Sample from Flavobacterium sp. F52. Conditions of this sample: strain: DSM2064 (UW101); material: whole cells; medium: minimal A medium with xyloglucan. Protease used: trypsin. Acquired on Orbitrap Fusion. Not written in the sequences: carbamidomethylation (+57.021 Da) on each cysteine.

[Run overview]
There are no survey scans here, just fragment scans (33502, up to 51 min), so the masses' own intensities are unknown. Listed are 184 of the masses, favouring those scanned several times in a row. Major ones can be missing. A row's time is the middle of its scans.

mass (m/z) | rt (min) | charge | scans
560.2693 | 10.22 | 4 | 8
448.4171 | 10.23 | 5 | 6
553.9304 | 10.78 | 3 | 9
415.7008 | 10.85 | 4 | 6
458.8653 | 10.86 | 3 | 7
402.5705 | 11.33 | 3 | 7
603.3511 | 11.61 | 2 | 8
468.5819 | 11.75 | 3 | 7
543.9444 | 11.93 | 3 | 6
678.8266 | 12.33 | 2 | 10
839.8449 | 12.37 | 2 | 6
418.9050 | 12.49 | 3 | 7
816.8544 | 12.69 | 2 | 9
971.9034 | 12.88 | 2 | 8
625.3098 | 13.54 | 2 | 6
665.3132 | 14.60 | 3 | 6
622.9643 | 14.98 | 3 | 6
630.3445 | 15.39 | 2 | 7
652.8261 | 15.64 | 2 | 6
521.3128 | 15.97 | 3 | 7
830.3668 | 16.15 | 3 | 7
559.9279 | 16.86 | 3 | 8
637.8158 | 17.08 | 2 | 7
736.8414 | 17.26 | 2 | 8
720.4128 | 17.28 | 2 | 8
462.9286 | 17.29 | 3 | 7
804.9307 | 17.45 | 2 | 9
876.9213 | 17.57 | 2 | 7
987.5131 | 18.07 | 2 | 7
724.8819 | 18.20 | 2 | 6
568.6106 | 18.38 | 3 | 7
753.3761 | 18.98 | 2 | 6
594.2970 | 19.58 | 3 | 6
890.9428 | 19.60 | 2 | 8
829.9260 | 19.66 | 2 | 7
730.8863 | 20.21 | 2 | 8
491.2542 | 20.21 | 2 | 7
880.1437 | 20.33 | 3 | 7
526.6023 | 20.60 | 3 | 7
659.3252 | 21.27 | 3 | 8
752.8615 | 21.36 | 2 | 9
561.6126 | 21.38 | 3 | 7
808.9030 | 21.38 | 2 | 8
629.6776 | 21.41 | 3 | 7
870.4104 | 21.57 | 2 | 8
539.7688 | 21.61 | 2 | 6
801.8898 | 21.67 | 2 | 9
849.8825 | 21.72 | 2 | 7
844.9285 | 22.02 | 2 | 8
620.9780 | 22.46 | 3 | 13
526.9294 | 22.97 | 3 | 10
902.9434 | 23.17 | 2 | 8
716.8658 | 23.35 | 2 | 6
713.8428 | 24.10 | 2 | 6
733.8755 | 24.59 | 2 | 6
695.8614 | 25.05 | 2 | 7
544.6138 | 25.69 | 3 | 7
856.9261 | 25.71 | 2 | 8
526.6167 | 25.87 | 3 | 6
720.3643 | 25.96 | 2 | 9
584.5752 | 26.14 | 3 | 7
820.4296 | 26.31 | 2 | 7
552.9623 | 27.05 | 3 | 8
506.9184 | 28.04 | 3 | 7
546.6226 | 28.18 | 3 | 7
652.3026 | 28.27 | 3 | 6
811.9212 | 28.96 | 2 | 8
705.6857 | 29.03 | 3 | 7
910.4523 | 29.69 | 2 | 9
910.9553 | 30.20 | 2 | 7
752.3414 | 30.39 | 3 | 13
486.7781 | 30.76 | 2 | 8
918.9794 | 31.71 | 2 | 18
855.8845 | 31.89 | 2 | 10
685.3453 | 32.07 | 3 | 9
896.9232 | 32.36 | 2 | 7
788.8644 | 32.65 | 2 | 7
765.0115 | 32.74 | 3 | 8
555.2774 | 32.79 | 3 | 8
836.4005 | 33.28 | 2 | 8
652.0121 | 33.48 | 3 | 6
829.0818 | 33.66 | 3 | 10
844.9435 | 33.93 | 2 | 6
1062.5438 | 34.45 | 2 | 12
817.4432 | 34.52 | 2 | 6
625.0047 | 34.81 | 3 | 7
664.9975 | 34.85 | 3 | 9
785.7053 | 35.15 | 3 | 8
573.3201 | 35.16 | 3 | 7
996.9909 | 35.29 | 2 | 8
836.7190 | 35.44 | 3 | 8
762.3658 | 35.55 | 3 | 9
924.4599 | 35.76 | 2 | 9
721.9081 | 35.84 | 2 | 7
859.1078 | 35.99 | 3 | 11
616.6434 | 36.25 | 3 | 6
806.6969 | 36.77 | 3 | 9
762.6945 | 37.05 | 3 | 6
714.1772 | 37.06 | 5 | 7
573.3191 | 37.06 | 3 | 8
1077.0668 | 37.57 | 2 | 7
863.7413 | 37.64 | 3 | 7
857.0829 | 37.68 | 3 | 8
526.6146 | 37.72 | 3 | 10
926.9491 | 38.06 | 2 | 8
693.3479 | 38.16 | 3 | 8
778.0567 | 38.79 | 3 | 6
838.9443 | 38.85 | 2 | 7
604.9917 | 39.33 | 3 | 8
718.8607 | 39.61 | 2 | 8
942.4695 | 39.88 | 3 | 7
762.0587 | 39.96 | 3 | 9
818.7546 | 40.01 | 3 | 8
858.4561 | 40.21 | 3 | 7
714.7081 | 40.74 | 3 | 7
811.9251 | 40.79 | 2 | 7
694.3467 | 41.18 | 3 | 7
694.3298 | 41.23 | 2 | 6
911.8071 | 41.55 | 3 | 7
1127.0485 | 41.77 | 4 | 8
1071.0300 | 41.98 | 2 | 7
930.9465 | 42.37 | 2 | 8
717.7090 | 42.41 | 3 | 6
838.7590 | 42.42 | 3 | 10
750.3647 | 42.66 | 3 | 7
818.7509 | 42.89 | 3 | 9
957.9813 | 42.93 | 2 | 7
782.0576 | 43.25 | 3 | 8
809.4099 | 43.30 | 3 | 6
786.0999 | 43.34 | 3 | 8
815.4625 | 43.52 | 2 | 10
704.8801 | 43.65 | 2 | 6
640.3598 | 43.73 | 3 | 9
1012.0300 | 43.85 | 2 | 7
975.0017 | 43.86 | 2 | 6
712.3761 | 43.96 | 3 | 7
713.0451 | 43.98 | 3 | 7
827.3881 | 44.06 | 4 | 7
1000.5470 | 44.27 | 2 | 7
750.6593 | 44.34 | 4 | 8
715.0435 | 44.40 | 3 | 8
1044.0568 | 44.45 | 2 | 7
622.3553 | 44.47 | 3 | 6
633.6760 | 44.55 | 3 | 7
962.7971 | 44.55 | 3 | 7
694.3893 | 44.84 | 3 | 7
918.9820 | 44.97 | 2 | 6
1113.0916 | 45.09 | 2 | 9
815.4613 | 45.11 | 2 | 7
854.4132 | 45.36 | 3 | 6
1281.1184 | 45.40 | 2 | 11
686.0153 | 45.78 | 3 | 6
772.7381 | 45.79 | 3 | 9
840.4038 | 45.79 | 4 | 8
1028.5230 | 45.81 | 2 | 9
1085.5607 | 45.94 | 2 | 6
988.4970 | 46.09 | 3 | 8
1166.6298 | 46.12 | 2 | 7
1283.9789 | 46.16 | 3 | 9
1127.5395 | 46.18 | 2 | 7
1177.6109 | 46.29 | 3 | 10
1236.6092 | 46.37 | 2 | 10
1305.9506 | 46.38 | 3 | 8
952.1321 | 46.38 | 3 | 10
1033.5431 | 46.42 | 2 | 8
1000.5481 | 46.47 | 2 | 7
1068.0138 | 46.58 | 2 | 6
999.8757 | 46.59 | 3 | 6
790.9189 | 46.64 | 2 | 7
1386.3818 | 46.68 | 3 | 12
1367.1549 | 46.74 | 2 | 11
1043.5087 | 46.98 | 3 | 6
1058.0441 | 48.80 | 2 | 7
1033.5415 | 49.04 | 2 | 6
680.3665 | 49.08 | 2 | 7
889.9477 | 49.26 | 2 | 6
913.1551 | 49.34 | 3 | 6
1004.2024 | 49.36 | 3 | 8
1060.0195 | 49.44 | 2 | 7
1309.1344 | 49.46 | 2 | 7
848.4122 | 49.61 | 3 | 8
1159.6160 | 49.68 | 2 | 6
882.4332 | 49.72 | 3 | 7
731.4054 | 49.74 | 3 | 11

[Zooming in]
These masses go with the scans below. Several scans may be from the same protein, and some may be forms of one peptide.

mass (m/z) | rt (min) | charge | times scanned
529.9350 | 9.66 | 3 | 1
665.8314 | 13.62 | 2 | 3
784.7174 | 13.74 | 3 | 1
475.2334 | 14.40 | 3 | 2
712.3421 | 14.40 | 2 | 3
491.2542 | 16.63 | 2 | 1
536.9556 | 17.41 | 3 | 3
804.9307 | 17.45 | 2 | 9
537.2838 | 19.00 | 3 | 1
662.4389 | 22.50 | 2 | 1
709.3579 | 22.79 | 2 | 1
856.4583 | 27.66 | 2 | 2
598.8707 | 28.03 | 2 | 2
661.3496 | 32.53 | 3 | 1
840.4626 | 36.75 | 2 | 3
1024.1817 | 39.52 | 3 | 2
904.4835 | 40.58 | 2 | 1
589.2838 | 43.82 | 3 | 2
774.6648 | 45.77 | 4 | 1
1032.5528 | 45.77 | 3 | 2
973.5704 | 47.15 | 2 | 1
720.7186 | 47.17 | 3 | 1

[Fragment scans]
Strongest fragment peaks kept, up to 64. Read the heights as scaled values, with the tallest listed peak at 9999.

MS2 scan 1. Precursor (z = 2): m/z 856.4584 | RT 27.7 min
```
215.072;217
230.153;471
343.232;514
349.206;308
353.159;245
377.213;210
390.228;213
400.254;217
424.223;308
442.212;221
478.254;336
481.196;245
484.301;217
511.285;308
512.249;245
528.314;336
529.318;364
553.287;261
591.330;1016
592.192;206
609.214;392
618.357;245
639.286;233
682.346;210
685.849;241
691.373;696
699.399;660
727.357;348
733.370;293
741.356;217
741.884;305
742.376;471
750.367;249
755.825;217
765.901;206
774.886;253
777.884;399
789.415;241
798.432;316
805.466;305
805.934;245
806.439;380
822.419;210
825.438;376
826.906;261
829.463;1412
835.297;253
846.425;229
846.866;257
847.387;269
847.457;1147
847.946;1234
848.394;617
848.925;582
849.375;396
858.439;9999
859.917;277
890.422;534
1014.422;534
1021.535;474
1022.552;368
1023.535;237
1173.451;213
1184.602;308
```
Possible peptides:
1. TKLGQYTDTIIETTK [secure]
Peaks accounted for: 230.15 [b2], 343.23 [b3], 349.21 [y3], 400.25 [b4], 478.25 [y4], 511.29 [b5-NH3], 528.31 [b5], 591.33 [y5], 682.35 [b12 2+], 691.37 [b6], 733.37 [y13-NH3 2+], 741.88 [y13 2+], 774.89 [b14-NH3 2+], 805.47 [y7], 805.93 [y14 2+], 806.44 [y14 2+ isotope], 847.46 [prec-H2O 2+], 847.95 [prec-NH3 2+], 890.42 [b8-NH3], 1021.54 [y9], 1184.60 [y10]

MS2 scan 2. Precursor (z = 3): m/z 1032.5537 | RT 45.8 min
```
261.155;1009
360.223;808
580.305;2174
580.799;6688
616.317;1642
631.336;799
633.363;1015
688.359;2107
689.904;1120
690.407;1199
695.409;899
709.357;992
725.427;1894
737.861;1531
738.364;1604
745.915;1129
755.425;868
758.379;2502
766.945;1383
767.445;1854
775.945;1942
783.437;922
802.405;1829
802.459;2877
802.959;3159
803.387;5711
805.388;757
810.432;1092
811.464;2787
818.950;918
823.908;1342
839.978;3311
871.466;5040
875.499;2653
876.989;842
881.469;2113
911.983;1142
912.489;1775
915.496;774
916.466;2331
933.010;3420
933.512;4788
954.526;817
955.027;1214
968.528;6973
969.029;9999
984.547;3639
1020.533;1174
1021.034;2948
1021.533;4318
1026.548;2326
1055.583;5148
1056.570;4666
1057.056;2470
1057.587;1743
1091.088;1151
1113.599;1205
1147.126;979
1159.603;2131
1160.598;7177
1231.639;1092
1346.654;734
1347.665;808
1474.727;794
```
Possible peptides:
1. TNKDWLILAPILATAGADAPFIN[Deamidated]GGDVVNK [secure]
Peaks accounted for: 261.16 [y2], 360.22 [y3], 580.80 [y11 2+], 616.32 [y12 2+], 631.34 [y6], 633.36 [b11 2+], 688.36 [y7], 689.90 [b12 2+], 690.41 [b12 2+ isotope], 709.36 [y14 2+], 725.43 [b13 2+], 737.86 [y15 2+], 738.36 [y15 2+ isotope], 758.38 [b6], 766.95 [b14-H2O 2+], 767.45 [b14-NH3 2+], 775.95 [b14 2+], 802.46 [b15-H2O 2+], 802.96 [b15-NH3 2+], 803.39 [y8], 811.46 [b15 2+], 823.91 [y17 2+], 839.98 [b16 2+], 871.47 [b7], 875.50 [b17 2+], 916.47 [y9], 933.01 [b18 2+], 933.51 [b18 2+ isotope], 968.53 [b19 2+], 969.03 [b19 2+ isotope], 984.55 [b8], 1021.03 [y21 2+], 1021.53 [y21 2+ isotope], 1026.55 [prec-H2O 3+], 1055.58 [b9], 1147.13 [b22 2+], 1160.60 [y11], 1231.64 [y12], 1346.65 [y13], 1347.67 [y13 isotope], 1474.73 [y15]

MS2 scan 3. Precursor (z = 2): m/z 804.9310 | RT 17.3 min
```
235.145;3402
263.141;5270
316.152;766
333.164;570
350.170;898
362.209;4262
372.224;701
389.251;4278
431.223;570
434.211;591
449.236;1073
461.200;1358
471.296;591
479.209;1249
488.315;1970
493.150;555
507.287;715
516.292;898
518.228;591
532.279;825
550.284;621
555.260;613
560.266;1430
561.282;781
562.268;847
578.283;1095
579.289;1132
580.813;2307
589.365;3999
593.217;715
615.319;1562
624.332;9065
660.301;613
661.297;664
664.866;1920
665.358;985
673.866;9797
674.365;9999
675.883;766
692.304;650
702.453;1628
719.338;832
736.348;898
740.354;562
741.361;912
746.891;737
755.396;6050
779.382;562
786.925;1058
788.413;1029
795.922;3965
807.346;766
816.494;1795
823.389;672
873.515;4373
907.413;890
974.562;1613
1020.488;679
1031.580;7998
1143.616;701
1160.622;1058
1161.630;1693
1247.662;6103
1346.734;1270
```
Possible peptides:
1. VYVSEGTGNITVNKK [secure]
From: Small ribosomal subunit protein uS9 (rpsI, A0A444VUA6, Flavobacterium anhuiense)
Peaks accounted for: 235.15 [a2], 263.14 [b2], 316.15 [int(VSE)], 350.17 [int(YVS)], 362.21 [b3], 372.22 [y3-NH3], 389.25 [y3], 431.22 [b4-H2O], 449.24 [b4], 471.30 [y4-NH3], 479.21 [int(YVSE)], 488.32 [y4], 507.29 [y10-H2O 2+], 516.29 [y10 2+], 550.28 [a5], 560.27 [b5-H2O], 578.28 [b5], 580.81 [y11 2+], 589.37 [y5], 615.32 [y12-H2O 2+], 624.33 [y12 2+], 664.87 [y13-H2O 2+], 665.36 [y13-NH3 2+], 673.87 [y13 2+], 674.37 [y13 2+ isotope], 702.45 [y6], 736.35 [b7], 746.89 [y14-NH3 2+], 755.40 [y14 2+], 795.92 [prec-H2O 2+], 816.49 [y7], 873.52 [y8], 907.41 [b9], 974.56 [y9], 1020.49 [b10], 1031.58 [y10], 1143.62 [y11-NH3], 1160.62 [y11], 1247.66 [y12], 1346.73 [y13]

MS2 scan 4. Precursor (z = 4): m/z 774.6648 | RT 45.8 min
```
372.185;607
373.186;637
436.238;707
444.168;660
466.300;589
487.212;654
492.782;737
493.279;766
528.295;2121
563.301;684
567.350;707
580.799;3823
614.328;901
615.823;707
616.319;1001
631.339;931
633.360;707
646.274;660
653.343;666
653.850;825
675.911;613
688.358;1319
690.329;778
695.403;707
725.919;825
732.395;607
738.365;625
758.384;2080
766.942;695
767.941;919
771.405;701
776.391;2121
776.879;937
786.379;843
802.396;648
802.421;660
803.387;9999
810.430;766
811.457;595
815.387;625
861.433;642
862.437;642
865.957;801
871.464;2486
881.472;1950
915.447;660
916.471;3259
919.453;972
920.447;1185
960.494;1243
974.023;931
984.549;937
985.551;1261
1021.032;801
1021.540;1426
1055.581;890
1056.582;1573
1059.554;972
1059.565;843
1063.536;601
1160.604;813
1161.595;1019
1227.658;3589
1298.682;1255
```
The same neutral mass as scan 2, in a different charge state and at about the same time. The peaks in common include scan 2's y6, y7, y8, y9, y11, y11 2+, y12 2+ and y21 2+.
Possible peptides:
1. TNKDWLILAPILATAGADAPFIN[Deamidated]GGDVVNK [probable]
Peaks accounted for: 436.24 [b7 2+], 492.78 [b8 2+], 493.28 [b8 2+ isotope], 528.30 [b9 2+], 567.35 [int(PILATA)], 580.80 [y11 2+], 616.32 [y12 2+], 631.34 [y6], 633.36 [b11 2+], 688.36 [y7], 758.38 [b6], 766.94 [b14-H2O 2+], 803.39 [y8], 811.46 [b15 2+], 815.39 [y17-NH3 2+], 871.46 [b7], 916.47 [y9], 984.55 [b8], 1021.03 [y21 2+], 1021.54 [y21 2+ isotope], 1055.58 [b9], 1063.54 [y10], 1160.60 [y11]

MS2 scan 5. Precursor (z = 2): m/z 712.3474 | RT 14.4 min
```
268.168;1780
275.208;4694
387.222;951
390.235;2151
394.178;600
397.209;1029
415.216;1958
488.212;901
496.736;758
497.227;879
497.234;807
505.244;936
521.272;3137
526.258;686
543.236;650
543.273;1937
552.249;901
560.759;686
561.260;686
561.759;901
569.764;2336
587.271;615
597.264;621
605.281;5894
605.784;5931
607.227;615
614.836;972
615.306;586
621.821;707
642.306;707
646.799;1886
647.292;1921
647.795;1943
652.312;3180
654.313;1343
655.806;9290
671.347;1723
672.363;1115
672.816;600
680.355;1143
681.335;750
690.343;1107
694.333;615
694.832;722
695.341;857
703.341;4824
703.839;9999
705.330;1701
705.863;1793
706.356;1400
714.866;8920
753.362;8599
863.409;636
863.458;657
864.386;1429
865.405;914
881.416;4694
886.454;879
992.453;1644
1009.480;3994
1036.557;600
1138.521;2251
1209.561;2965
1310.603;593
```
Possible peptides:
1. LTAEQQTMMDKK [secure]
Peaks accounted for: 268.17 [b3-H2O], 275.21 [y2], 387.22 [a4], 390.24 [y3], 397.21 [b4-H2O], 415.22 [b4], 496.74 [y8-NH3 2+], 497.23 [y8-NH3 2+ isotope], 505.24 [y8 2+], 521.27 [y4], 526.26 [b5-NH3], 543.27 [b5], 560.76 [y9-H2O 2+], 561.26 [y9-NH3 2+], 561.76 [y9-NH3 2+ isotope], 569.76 [y9 2+], 605.28 [y10 2+], 605.78 [y10 2+ isotope], 646.80 [y11-H2O 2+], 647.29 [y11-NH3 2+], 647.80 [y11-NH3 2+ isotope], 652.31 [y5], 654.31 [b6-NH3], 655.81 [y11 2+], 671.35 [b6], 703.34 [prec-H2O 2+], 703.84 [prec-NH3 2+], 753.36 [y6], 863.41 [y7-H2O], 864.39 [y7-NH3], 881.42 [y7], 992.45 [y8-NH3], 1009.48 [y8], 1138.52 [y9], 1209.56 [y10], 1310.60 [y11]

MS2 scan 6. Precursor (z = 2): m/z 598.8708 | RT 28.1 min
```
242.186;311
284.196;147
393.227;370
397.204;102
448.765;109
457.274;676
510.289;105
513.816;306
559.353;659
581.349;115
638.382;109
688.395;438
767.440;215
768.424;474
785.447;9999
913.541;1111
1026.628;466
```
Possible peptides:
1. GILKPEGLLTR [secure]
From: Small ribosomal subunit protein uS9 (rpsI, A0A444VUA6, Flavobacterium anhuiense)
Peaks accounted for: 242.19 [int(LK)], 284.20 [b3], 393.23 [y7 2+], 397.20 [int(PEGL)], 448.77 [y8-NH3 2+], 457.27 [y8 2+], 510.29 [int(PEGLL)], 513.82 [y9 2+], 559.35 [y5], 638.38 [b6], 688.40 [y6], 767.44 [y7-H2O], 768.42 [y7-NH3], 785.45 [y7], 913.54 [y8], 1026.63 [y9]

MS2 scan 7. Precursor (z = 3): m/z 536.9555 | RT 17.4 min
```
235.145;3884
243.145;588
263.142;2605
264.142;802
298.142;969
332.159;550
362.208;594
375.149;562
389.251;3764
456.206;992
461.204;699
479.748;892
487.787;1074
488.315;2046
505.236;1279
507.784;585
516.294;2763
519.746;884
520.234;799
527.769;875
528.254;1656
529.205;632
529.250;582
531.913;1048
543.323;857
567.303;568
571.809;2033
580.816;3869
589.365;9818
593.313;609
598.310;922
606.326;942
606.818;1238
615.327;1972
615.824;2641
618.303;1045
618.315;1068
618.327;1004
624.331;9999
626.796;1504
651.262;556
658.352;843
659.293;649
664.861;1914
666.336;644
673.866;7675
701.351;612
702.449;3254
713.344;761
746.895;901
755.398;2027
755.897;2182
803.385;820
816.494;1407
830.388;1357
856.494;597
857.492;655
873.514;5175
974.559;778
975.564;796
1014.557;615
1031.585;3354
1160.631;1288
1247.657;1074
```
The same neutral mass as scan 3, at another charge and at about the same time. Shared peaks include that scan's y10, y10 2+, y11, y11 2+, y12, y12 2+, y13 2+ and y14 2+.
Possible peptides:
1. VYVSEGTGNITVNKK [secure]
From: Small ribosomal subunit protein uS9 (rpsI, A0A444VUA6, Flavobacterium anhuiense)
Peaks accounted for: 235.15 [a2], 243.15 [int(NK)], 263.14 [b2], 362.21 [b3], 375.15 [int(SEGT)], 389.25 [y3], 487.79 [y9 2+], 488.32 [y4], 507.78 [y10-NH3 2+], 516.29 [y10 2+], 571.81 [y11-H2O 2+], 580.82 [y11 2+], 589.37 [y5], 615.33 [y12-H2O 2+], 615.82 [y12-NH3 2+], 624.33 [y12 2+], 664.86 [y13-H2O 2+], 673.87 [y13 2+], 702.45 [y6], 755.40 [y14 2+], 755.90 [y14 2+ isotope], 816.49 [y7], 856.49 [y8-NH3], 857.49 [y8-NH3 isotope], 873.51 [y8], 974.56 [y9], 975.56 [y9 isotope], 1014.56 [y10-NH3], 1031.59 [y10], 1160.63 [y11], 1247.66 [y12]

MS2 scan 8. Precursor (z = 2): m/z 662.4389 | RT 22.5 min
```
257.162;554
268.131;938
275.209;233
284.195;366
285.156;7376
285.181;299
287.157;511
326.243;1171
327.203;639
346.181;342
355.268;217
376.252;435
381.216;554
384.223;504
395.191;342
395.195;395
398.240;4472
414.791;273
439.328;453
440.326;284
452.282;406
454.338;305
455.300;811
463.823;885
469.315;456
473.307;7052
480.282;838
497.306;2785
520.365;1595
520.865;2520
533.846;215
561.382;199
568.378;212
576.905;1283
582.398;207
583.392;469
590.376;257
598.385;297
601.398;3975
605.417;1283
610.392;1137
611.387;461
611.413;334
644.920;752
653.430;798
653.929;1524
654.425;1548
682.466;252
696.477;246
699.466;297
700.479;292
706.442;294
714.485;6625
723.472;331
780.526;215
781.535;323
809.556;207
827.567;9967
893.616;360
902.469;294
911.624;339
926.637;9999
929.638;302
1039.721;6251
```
Possible peptides:
1. NGIIVIIKPTKK [secure]
From: Biopolymer transport protein ExbD/TolR (BB050_02035, A0AAC9D1R6, Flavobacterium anhuiense)
Peaks accounted for: 257.16 [a3], 268.13 [b3-NH3], 275.21 [y2], 284.20 [int(GII)], 285.16 [b3], 326.24 [int(IIV)], 327.20 [int(KPT)], 355.27 [int(IIK)], 376.25 [y3], 381.22 [b4-NH3], 398.24 [b4], 439.33 [int(IIVI)], 454.34 [int(VIIK)], 455.30 [y4-H2O], 463.82 [y8 2+], 469.32 [a5], 473.31 [y4], 480.28 [b5-NH3], 497.31 [b5], 520.37 [y9 2+], 576.91 [y10 2+], 582.40 [a6], 583.39 [y5-H2O], 601.40 [y5], 605.42 [y11 2+], 610.39 [b6], 653.43 [prec-H2O 2+], 653.93 [prec-NH3 2+], 654.43 [prec-NH3 2+ isotope], 696.48 [y6-H2O], 706.44 [b7-NH3], 714.49 [y6], 723.47 [b7], 809.56 [y7-H2O], 827.57 [y7], 926.64 [y8], 1039.72 [y9]

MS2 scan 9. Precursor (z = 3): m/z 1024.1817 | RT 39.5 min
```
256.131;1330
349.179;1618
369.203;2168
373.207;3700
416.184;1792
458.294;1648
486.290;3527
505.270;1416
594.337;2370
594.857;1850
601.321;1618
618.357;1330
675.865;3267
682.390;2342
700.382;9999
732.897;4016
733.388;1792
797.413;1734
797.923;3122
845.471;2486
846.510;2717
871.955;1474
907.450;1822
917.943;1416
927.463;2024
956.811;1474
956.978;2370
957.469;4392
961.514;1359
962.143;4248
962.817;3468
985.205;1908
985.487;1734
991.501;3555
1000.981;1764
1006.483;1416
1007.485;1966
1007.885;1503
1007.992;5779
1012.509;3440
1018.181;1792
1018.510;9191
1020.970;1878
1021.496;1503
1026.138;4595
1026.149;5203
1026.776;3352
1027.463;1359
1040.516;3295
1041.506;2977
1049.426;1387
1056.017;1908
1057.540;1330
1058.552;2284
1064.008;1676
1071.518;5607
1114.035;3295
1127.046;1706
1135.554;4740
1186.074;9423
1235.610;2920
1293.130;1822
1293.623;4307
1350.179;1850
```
Possible peptides:
1. VSSVLDVTQQTGDFENYKVN[Deamidated]GGIGVISSR [probable]
Peaks accounted for: 256.13 [b3-H2O], 349.18 [y3], 373.21 [b4], 458.29 [a5], 486.29 [b5], 594.34 [y12 2+], 601.32 [b6], 618.36 [y6], 675.87 [y13 2+], 682.39 [b7-H2O], 700.38 [b7], 732.90 [y14 2+], 797.41 [y15 2+], 845.47 [y9], 956.98 [y18 2+], 962.14 [y27 3+], 1006.48 [b18 2+], 1007.49 [y19 2+], 1018.18 [prec-H2O 3+], 1018.51 [prec-NH3 3+], 1040.52 [b10-NH3], 1056.02 [b19 2+], 1057.54 [b10], 1071.52 [y20 2+], 1127.05 [y21-NH3 2+], 1135.55 [y21 2+], 1186.07 [y22 2+], 1235.61 [y23 2+], 1293.13 [y24 2+], 1293.62 [y24 2+ isotope]

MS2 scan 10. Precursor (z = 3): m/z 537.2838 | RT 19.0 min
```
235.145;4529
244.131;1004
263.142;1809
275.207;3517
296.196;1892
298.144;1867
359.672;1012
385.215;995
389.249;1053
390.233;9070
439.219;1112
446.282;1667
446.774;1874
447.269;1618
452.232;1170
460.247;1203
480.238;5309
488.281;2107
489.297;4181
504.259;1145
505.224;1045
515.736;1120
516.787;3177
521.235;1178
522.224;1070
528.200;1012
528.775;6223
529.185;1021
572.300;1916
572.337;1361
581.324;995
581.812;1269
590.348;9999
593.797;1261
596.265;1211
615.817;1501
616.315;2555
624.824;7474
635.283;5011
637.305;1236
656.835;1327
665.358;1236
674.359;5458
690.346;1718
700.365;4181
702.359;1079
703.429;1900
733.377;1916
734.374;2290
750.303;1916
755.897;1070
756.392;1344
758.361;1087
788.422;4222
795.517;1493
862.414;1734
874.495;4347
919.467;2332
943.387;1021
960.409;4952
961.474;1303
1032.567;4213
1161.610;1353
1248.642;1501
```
Against scan 3, the neutral mass is about 0.98 Da heavier. Shared peaks include that scan's b2. Shifted by that mass: scan 3's y3 to 390.23, y4 to 489.30, y5 to 590.35, y6 to 703.43, y8 to 874.50.
Possible peptides:
1. VYVSEGTGNITVN[Deamidated]KK [secure]
From: Small ribosomal subunit protein uS9 (rpsI, A0A444VUA6, Flavobacterium anhuiense)
Peaks accounted for: 235.15 [a2], 244.13 [int(N[Deamidated]K)], 263.14 [b2], 275.21 [y2], 390.23 [y3], 488.28 [y9 2+], 489.30 [y4], 504.26 [y14 3+], 516.79 [y10 2+], 572.30 [y11-H2O 2+], 572.34 [y5-H2O], 590.35 [y5], 615.82 [y12-H2O 2+], 616.32 [y12-NH3 2+], 624.82 [y12 2+], 665.36 [y13-H2O 2+], 674.36 [y13 2+], 703.43 [y6], 755.90 [y14 2+], 756.39 [y14 2+ isotope], 874.50 [y8], 1032.57 [y10], 1161.61 [y11], 1248.64 [y12]

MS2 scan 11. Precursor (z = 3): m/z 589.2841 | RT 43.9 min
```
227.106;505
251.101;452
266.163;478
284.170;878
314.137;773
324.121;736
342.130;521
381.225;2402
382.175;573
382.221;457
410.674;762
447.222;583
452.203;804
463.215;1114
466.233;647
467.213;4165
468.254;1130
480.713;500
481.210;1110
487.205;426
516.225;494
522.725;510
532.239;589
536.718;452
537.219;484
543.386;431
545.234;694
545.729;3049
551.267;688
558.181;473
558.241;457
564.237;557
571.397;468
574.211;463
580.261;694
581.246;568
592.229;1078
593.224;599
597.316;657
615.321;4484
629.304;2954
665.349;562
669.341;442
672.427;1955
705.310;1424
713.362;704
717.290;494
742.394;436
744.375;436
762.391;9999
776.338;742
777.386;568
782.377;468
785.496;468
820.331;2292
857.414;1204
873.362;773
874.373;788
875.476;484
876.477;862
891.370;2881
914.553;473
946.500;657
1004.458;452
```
Possible peptides:
1. DPESYLDAIFFSPHK [secure]
Peaks accounted for: 251.10 [int(SY)], 284.17 [y2], 314.14 [a3], 324.12 [b3-H2O], 342.13 [b3], 381.23 [y3], 382.18 [int(FFS)], 447.22 [int(DAIF)], 463.22 [int(YLDA)], 468.25 [y4], 574.21 [b5-H2O], 592.23 [b5], 597.32 [y5-H2O], 615.32 [y5], 669.34 [y11 2+], 705.31 [b6], 744.38 [y6-H2O], 762.39 [y6], 777.39 [y13 2+], 820.33 [b7], 873.36 [b8-H2O], 874.37 [b8-H2O isotope], 875.48 [y7], 891.37 [b8], 946.50 [y8], 1004.46 [b9]

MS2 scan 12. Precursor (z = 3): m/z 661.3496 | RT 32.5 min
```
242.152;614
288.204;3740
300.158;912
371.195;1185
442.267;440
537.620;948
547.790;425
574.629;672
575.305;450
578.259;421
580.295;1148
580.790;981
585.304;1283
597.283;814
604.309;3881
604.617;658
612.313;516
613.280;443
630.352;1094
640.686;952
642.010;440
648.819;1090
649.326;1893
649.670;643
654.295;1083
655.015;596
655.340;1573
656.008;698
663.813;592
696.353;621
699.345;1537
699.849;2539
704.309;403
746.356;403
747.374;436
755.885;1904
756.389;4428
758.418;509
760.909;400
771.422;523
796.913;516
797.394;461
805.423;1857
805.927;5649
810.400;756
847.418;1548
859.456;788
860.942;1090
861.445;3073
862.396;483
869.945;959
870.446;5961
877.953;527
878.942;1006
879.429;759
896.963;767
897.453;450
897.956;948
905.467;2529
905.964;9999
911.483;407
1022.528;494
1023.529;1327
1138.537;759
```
Possible peptides: unknown

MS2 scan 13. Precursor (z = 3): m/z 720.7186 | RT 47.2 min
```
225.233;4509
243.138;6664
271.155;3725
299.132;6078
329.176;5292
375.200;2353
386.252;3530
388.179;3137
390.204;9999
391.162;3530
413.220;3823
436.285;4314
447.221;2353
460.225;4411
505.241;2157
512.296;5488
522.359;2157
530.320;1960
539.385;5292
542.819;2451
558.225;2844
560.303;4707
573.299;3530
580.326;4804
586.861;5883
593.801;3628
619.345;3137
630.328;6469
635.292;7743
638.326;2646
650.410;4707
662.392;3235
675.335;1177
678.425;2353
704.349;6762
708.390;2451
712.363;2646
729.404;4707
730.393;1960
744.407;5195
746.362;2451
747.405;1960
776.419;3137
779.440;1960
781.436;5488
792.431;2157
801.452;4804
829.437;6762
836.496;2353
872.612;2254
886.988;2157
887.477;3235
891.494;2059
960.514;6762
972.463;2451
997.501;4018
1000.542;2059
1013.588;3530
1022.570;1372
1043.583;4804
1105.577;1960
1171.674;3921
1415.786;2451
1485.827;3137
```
Possible peptides:
1. LEFLGDAMLSAVIAAHLFNK [probable]
From: Ribonuclease 3 (rnc, A0A444W280, Flavobacterium anhuiense)
Peaks accounted for: 243.14 [b2], 390.20 [b3], 560.30 [b5], 675.34 [b6], 729.40 [y6], 746.36 [b7], 792.43 [y15-NH3 2+], 829.44 [y16 2+], 1485.83 [y14]

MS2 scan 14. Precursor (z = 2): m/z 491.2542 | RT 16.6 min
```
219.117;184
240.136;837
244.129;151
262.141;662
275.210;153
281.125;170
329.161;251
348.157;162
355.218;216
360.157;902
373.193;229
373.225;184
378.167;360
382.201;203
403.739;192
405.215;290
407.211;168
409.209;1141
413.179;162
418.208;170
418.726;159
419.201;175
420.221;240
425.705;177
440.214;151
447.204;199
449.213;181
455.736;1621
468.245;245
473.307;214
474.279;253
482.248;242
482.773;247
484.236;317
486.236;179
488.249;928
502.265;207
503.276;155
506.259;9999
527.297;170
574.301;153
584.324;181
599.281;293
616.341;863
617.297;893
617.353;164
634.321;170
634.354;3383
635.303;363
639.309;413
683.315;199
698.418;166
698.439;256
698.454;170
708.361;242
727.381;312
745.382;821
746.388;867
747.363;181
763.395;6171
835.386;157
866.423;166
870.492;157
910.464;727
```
Possible peptides:
1. AFEKPFDK [secure]
Peaks accounted for: 219.12 [b2], 244.13 [y2-H2O], 262.14 [y2], 348.16 [b3], 360.16 [int(PFD)], 373.19 [y6-H2O 2+], 373.23 [int(KPF)], 382.20 [y6 2+], 405.22 [int(FEK)], 409.21 [y3], 418.21 [b7 2+], 455.74 [y7 2+], 482.25 [prec-H2O 2+], 488.25 [y4-H2O], 502.27 [int(FEKP)], 506.26 [y4], 616.34 [y5-H2O], 634.35 [y5], 745.38 [y6-H2O], 763.40 [y6], 835.39 [b7], 910.46 [y7]

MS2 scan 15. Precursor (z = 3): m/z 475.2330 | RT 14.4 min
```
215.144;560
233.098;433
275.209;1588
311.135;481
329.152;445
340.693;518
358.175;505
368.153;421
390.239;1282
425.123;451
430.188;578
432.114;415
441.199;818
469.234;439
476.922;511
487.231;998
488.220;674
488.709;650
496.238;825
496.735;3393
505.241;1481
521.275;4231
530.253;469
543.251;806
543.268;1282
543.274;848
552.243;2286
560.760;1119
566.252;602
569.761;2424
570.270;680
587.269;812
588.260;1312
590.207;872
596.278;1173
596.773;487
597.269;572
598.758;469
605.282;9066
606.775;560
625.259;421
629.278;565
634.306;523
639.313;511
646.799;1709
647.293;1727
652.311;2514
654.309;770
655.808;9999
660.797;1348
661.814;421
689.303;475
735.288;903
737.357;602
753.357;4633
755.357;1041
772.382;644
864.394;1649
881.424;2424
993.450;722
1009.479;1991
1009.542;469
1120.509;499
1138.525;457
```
Same neutral mass as scan 5, at another charge and at about the same time. Shared peaks include that scan's y6, y7, y8, y8 2+, y9, y9 2+, y10 2+ and y11 2+.
Possible peptides:
1. LTAEQQTMMDKK [secure]
Peaks accounted for: 275.21 [y2], 358.18 [int(QQT)], 390.24 [y3], 469.23 [prec-H2O 3+], 496.24 [y8-H2O 2+], 496.74 [y8-NH3 2+], 505.24 [y8 2+], 521.28 [y4], 543.27 [b5], 560.76 [y9-H2O 2+], 569.76 [y9 2+], 596.28 [y10-H2O 2+], 596.77 [y10-NH3 2+], 597.27 [y10-NH3 2+ isotope], 605.28 [y10 2+], 634.31 [y5-H2O], 646.80 [y11-H2O 2+], 647.29 [y11-NH3 2+], 652.31 [y5], 654.31 [b6-NH3], 655.81 [y11 2+], 753.36 [y6], 755.36 [b7-NH3], 772.38 [b7], 864.39 [y7-NH3], 881.42 [y7], 1009.48 [y8], 1120.51 [y9-H2O], 1138.53 [y9]

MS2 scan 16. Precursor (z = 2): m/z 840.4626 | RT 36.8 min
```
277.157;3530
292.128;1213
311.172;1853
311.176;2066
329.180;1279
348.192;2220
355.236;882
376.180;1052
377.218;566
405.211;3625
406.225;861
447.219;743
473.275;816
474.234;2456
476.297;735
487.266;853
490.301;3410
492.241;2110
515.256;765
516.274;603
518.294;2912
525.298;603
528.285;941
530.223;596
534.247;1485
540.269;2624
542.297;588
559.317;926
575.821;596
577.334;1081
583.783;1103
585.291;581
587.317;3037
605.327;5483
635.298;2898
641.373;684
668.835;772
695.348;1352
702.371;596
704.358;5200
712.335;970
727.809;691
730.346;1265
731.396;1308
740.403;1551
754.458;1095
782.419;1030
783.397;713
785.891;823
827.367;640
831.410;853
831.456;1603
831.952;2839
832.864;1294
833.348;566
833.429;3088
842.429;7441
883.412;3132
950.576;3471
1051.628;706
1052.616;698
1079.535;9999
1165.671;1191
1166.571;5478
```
Possible peptides:
1. VTQWNTPVLLQQPR [secure]
Peaks accounted for: 311.17 [b3-H2O], 329.18 [b3], 487.27 [a4], 515.26 [b4], 528.29 [y4], 641.37 [y5], 712.34 [b6-H2O], 730.35 [b6], 731.40 [y12-H2O 2+], 740.40 [y12 2+], 754.46 [y6], 782.42 [y13-NH3 2+], 831.46 [prec-H2O 2+], 831.95 [prec-NH3 2+], 950.58 [y8], 1051.63 [y9], 1165.67 [y10]

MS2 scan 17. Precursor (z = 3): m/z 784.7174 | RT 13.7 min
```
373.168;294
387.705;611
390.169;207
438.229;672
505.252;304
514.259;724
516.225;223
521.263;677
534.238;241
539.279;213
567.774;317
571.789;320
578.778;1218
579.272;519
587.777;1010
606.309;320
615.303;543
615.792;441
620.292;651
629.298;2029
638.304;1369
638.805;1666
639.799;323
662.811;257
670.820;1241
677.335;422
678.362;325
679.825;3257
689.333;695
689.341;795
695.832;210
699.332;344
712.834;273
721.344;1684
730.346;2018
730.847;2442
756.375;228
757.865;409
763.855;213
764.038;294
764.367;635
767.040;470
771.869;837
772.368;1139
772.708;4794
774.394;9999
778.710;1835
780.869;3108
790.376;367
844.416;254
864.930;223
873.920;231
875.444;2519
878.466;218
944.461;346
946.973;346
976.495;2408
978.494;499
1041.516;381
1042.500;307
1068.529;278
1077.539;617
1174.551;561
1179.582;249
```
Possible peptides:
1. TDATAKPASTTETTTTPAETAASK [probable]
Peaks accounted for: 373.17 [int(AETA)], 387.71 [y8 2+], 438.23 [y9 2+], 514.26 [b11-H2O 2+], 539.28 [y11 2+], 578.78 [b12-H2O 2+], 579.27 [b12-NH3 2+], 587.78 [b12 2+], 606.31 [y6], 629.30 [b13-H2O 2+], 638.30 [b13 2+], 638.81 [b13 2+ isotope], 677.34 [y7], 679.83 [b14-H2O 2+], 695.83 [y14-H2O 2+], 730.35 [b15-H2O 2+], 730.85 [b15-NH3 2+], 756.38 [b8], 774.39 [y8], 778.71 [prec-H2O 3+], 780.87 [b16-H2O 2+], 790.38 [y16-NH3 2+], 864.93 [b18-H2O 2+], 873.92 [b18 2+], 875.44 [y9], 944.46 [b10], 946.97 [y19 2+], 976.50 [y10], 1068.53 [y22 2+], 1077.54 [y11], 1174.55 [b12]

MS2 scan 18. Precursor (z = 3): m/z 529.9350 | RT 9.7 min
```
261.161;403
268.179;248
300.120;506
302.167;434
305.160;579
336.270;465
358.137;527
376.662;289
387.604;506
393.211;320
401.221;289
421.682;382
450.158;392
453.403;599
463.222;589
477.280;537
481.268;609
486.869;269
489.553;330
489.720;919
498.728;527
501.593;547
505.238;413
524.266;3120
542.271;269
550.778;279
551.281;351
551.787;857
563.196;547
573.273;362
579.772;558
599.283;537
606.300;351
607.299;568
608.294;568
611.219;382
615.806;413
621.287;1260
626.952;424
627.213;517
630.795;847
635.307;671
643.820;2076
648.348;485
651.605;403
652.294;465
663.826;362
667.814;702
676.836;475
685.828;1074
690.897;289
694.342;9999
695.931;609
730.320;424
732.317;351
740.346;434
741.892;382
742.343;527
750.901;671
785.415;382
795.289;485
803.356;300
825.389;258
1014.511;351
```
Possible peptides:
1. SLTGQSTQHHIHNK [secure]
Peaks accounted for: 302.17 [b3], 393.21 [y6 2+], 524.27 [prec-NH3 3+], 542.27 [y9-H2O 2+], 551.28 [y9 2+], 606.30 [y10-H2O 2+], 635.31 [y11-NH3 2+], 643.82 [y11 2+], 648.35 [y5], 685.83 [y12-NH3 2+], 694.34 [y12 2+], 785.42 [y6], 1014.51 [y8]

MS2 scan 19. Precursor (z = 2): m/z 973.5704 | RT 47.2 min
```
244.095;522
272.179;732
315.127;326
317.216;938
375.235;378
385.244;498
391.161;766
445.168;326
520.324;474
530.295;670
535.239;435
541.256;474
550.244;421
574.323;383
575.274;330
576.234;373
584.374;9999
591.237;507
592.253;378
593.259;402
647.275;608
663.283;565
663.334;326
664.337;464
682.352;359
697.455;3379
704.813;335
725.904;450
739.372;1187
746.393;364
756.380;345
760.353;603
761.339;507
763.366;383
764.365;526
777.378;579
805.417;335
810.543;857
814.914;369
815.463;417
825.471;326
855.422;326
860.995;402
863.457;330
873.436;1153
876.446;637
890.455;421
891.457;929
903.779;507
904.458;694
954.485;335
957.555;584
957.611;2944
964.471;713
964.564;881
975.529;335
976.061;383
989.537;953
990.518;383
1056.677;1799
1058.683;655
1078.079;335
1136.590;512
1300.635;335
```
Possible peptides:
1. LIASYDNLVFILPGILGK [secure]
Peaks accounted for: 317.22 [y3], 385.24 [b4], 520.32 [y10-NH3 2+], 530.30 [b5-H2O], 584.37 [y6], 663.33 [b6], 697.46 [y7], 760.35 [b7-NH3], 777.38 [b7], 810.54 [y8], 873.44 [b8-NH3], 890.46 [b8], 957.61 [y9], 964.56 [prec-H2O 2+], 989.54 [b9], 1056.68 [y10], 1136.59 [b10]

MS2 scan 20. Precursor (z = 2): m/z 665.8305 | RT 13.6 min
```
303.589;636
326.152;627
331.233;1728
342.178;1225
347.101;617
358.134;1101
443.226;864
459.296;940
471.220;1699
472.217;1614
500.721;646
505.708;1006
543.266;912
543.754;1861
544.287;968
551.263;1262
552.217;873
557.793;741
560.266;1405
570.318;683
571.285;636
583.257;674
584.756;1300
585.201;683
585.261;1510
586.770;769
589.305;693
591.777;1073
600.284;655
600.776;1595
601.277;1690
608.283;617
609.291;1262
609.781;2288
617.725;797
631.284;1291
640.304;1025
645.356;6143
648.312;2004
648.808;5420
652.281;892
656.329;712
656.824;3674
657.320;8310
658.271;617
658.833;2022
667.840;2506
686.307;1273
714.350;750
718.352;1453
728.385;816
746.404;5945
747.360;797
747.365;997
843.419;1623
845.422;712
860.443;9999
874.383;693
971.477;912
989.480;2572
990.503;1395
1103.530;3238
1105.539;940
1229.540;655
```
Possible peptides:
1. LNNENTGEQLAK [secure]
Peaks accounted for: 331.23 [y3], 342.18 [b3], 358.13 [int(NNE)], 443.23 [a4], 459.30 [y4], 471.22 [b4], 543.27 [y10-H2O 2+], 543.75 [y10-NH3 2+], 570.32 [y5-H2O], 585.26 [b5], 600.28 [y11-H2O 2+], 600.78 [y11-NH3 2+], 601.28 [y11-NH3 2+ isotope], 609.29 [y11 2+], 645.36 [y6], 656.82 [prec-H2O 2+], 657.32 [prec-NH3 2+], 686.31 [b6], 728.39 [y7-H2O], 746.40 [y7], 843.42 [y8-NH3], 860.44 [y8], 971.48 [y9-H2O], 989.48 [y9], 1103.53 [y10]

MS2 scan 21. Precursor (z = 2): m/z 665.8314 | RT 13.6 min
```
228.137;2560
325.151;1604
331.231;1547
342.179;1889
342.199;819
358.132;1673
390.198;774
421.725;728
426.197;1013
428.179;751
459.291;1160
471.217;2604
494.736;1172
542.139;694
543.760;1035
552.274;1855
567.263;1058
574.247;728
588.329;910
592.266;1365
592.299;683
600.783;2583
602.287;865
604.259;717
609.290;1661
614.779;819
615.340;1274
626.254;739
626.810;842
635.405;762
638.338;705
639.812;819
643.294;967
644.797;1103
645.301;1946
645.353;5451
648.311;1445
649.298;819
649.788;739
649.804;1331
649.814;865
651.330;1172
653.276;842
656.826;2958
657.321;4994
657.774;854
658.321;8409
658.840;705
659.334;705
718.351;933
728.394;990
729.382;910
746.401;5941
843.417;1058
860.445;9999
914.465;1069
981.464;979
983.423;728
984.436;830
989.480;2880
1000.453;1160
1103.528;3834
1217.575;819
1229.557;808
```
Same precursor as scan 20 and at about the same time. The peaks in common include scan 20's y3, y4, y6, y7, y8, y9, y10 and y11 2+.
Possible peptides:
1. LNNENTGEQLAK [secure]
Peaks accounted for: 228.14 [b2], 325.15 [b3-NH3], 331.23 [y3], 342.18 [b3], 358.13 [int(NNE)], 421.73 [y8-H2O 2+], 459.29 [y4], 471.22 [b4], 543.76 [y10-NH3 2+], 552.27 [y10 2+], 567.26 [b5-H2O], 588.33 [y5], 600.78 [y11-NH3 2+], 609.29 [y11 2+], 645.35 [y6], 656.83 [prec-H2O 2+], 657.32 [prec-NH3 2+], 728.39 [y7-H2O], 729.38 [y7-NH3], 746.40 [y7], 843.42 [y8-NH3], 860.45 [y8], 983.42 [b9-NH3], 989.48 [y9], 1103.53 [y10], 1217.58 [y11]

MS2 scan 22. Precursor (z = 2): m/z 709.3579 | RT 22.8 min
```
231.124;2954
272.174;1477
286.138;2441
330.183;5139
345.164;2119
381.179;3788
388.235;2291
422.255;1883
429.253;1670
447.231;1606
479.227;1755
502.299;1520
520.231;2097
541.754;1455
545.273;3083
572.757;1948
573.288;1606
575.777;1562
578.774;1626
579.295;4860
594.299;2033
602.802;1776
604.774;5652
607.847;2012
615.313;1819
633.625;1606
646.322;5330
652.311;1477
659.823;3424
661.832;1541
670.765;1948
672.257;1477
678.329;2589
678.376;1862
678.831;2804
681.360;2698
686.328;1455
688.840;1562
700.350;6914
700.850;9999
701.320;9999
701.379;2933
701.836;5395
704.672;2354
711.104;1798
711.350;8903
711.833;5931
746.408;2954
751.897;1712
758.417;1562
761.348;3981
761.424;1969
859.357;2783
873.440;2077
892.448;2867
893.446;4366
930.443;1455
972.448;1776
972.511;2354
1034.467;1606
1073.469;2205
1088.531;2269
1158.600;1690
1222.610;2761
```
Possible peptides:
1. VMVVLDDEEGRR [secure]
Peaks accounted for: 330.18 [b3], 381.18 [y6 2+], 388.24 [y3], 429.25 [b4], 594.30 [y10 2+], 646.32 [y5], 659.82 [y11 2+], 700.35 [prec-H2O 2+], 700.85 [prec-NH3 2+], 761.35 [y6], 859.36 [y7-NH3], 972.45 [y8-NH3], 1088.53 [y9]

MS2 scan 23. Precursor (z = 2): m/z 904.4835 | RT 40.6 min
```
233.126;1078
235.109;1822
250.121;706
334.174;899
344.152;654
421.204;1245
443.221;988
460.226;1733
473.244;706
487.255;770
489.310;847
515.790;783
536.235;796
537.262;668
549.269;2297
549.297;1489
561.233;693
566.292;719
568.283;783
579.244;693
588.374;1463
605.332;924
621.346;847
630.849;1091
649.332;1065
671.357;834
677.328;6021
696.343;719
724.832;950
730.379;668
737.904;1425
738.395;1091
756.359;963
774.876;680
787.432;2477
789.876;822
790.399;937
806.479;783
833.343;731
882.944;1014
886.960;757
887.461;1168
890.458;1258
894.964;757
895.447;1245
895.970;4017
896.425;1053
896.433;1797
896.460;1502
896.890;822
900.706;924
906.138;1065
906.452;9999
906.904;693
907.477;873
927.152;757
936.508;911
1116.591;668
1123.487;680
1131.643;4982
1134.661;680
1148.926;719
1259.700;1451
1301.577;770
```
Possible peptides:
1. YAVSGAQPVEAFVQTIK [secure]
Peaks accounted for: 235.11 [b2], 334.17 [b3], 421.20 [b4], 460.23 [b5-H2O], 489.31 [y4], 549.27 [b6], 588.37 [y5], 621.35 [y11-H2O 2+], 649.33 [a7], 677.33 [b7], 737.90 [y14 2+], 756.36 [b8-H2O], 787.43 [y15 2+], 806.48 [y7], 895.97 [prec-NH3 2+], 1131.64 [y10], 1259.70 [y11]

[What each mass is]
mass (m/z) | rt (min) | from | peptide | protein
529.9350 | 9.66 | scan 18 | SLTGQSTQHHIHNK | -
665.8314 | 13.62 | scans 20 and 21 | LNNENTGEQLAK | -
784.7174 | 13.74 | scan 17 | TDATAKPASTTETTTTPAETAASK | -
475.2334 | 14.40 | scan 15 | LTAEQQTMMDKK | -
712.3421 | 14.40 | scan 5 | LTAEQQTMMDKK | -
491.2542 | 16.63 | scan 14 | AFEKPFDK | -
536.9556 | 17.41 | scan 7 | VYVSEGTGNITVNKK | rpsI
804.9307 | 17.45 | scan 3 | VYVSEGTGNITVNKK | rpsI
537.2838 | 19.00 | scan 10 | VYVSEGTGNITVN[Deamidated]KK | rpsI
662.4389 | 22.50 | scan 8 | NGIIVIIKPTKK | Biopolymer transport protein ExbD/TolR (A0AAC9D1R6)
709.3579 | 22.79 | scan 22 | VMVVLDDEEGRR | -
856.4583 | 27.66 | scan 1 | TKLGQYTDTIIETTK | -
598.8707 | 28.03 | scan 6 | GILKPEGLLTR | rpsI
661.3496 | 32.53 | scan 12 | unknown | -
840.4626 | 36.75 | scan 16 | VTQWNTPVLLQQPR | -
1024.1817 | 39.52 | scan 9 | VSSVLDVTQQTGDFENYKVN[Deamidated]GGIGVISSR | -
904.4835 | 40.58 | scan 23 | YAVSGAQPVEAFVQTIK | -
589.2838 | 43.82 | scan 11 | DPESYLDAIFFSPHK | -
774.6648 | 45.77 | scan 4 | TNKDWLILAPILATAGADAPFIN[Deamidated]GGDVVNK | -
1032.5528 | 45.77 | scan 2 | TNKDWLILAPILATAGADAPFIN[Deamidated]GGDVVNK | -
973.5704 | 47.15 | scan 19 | LIASYDNLVFILPGILGK | -
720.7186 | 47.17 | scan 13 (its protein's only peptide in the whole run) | LEFLGDAMLSAVIAAHLFNK | rnc (rests on one peptide)

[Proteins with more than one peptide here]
- Scans 3, 6, 7 and 10: 2 peptides of Small ribosomal subunit protein uS9 (rpsI, A0A444VUA6, Flavobacterium anhuiense). These scans cover residues 17-31 and 94-104 of its 128 residues.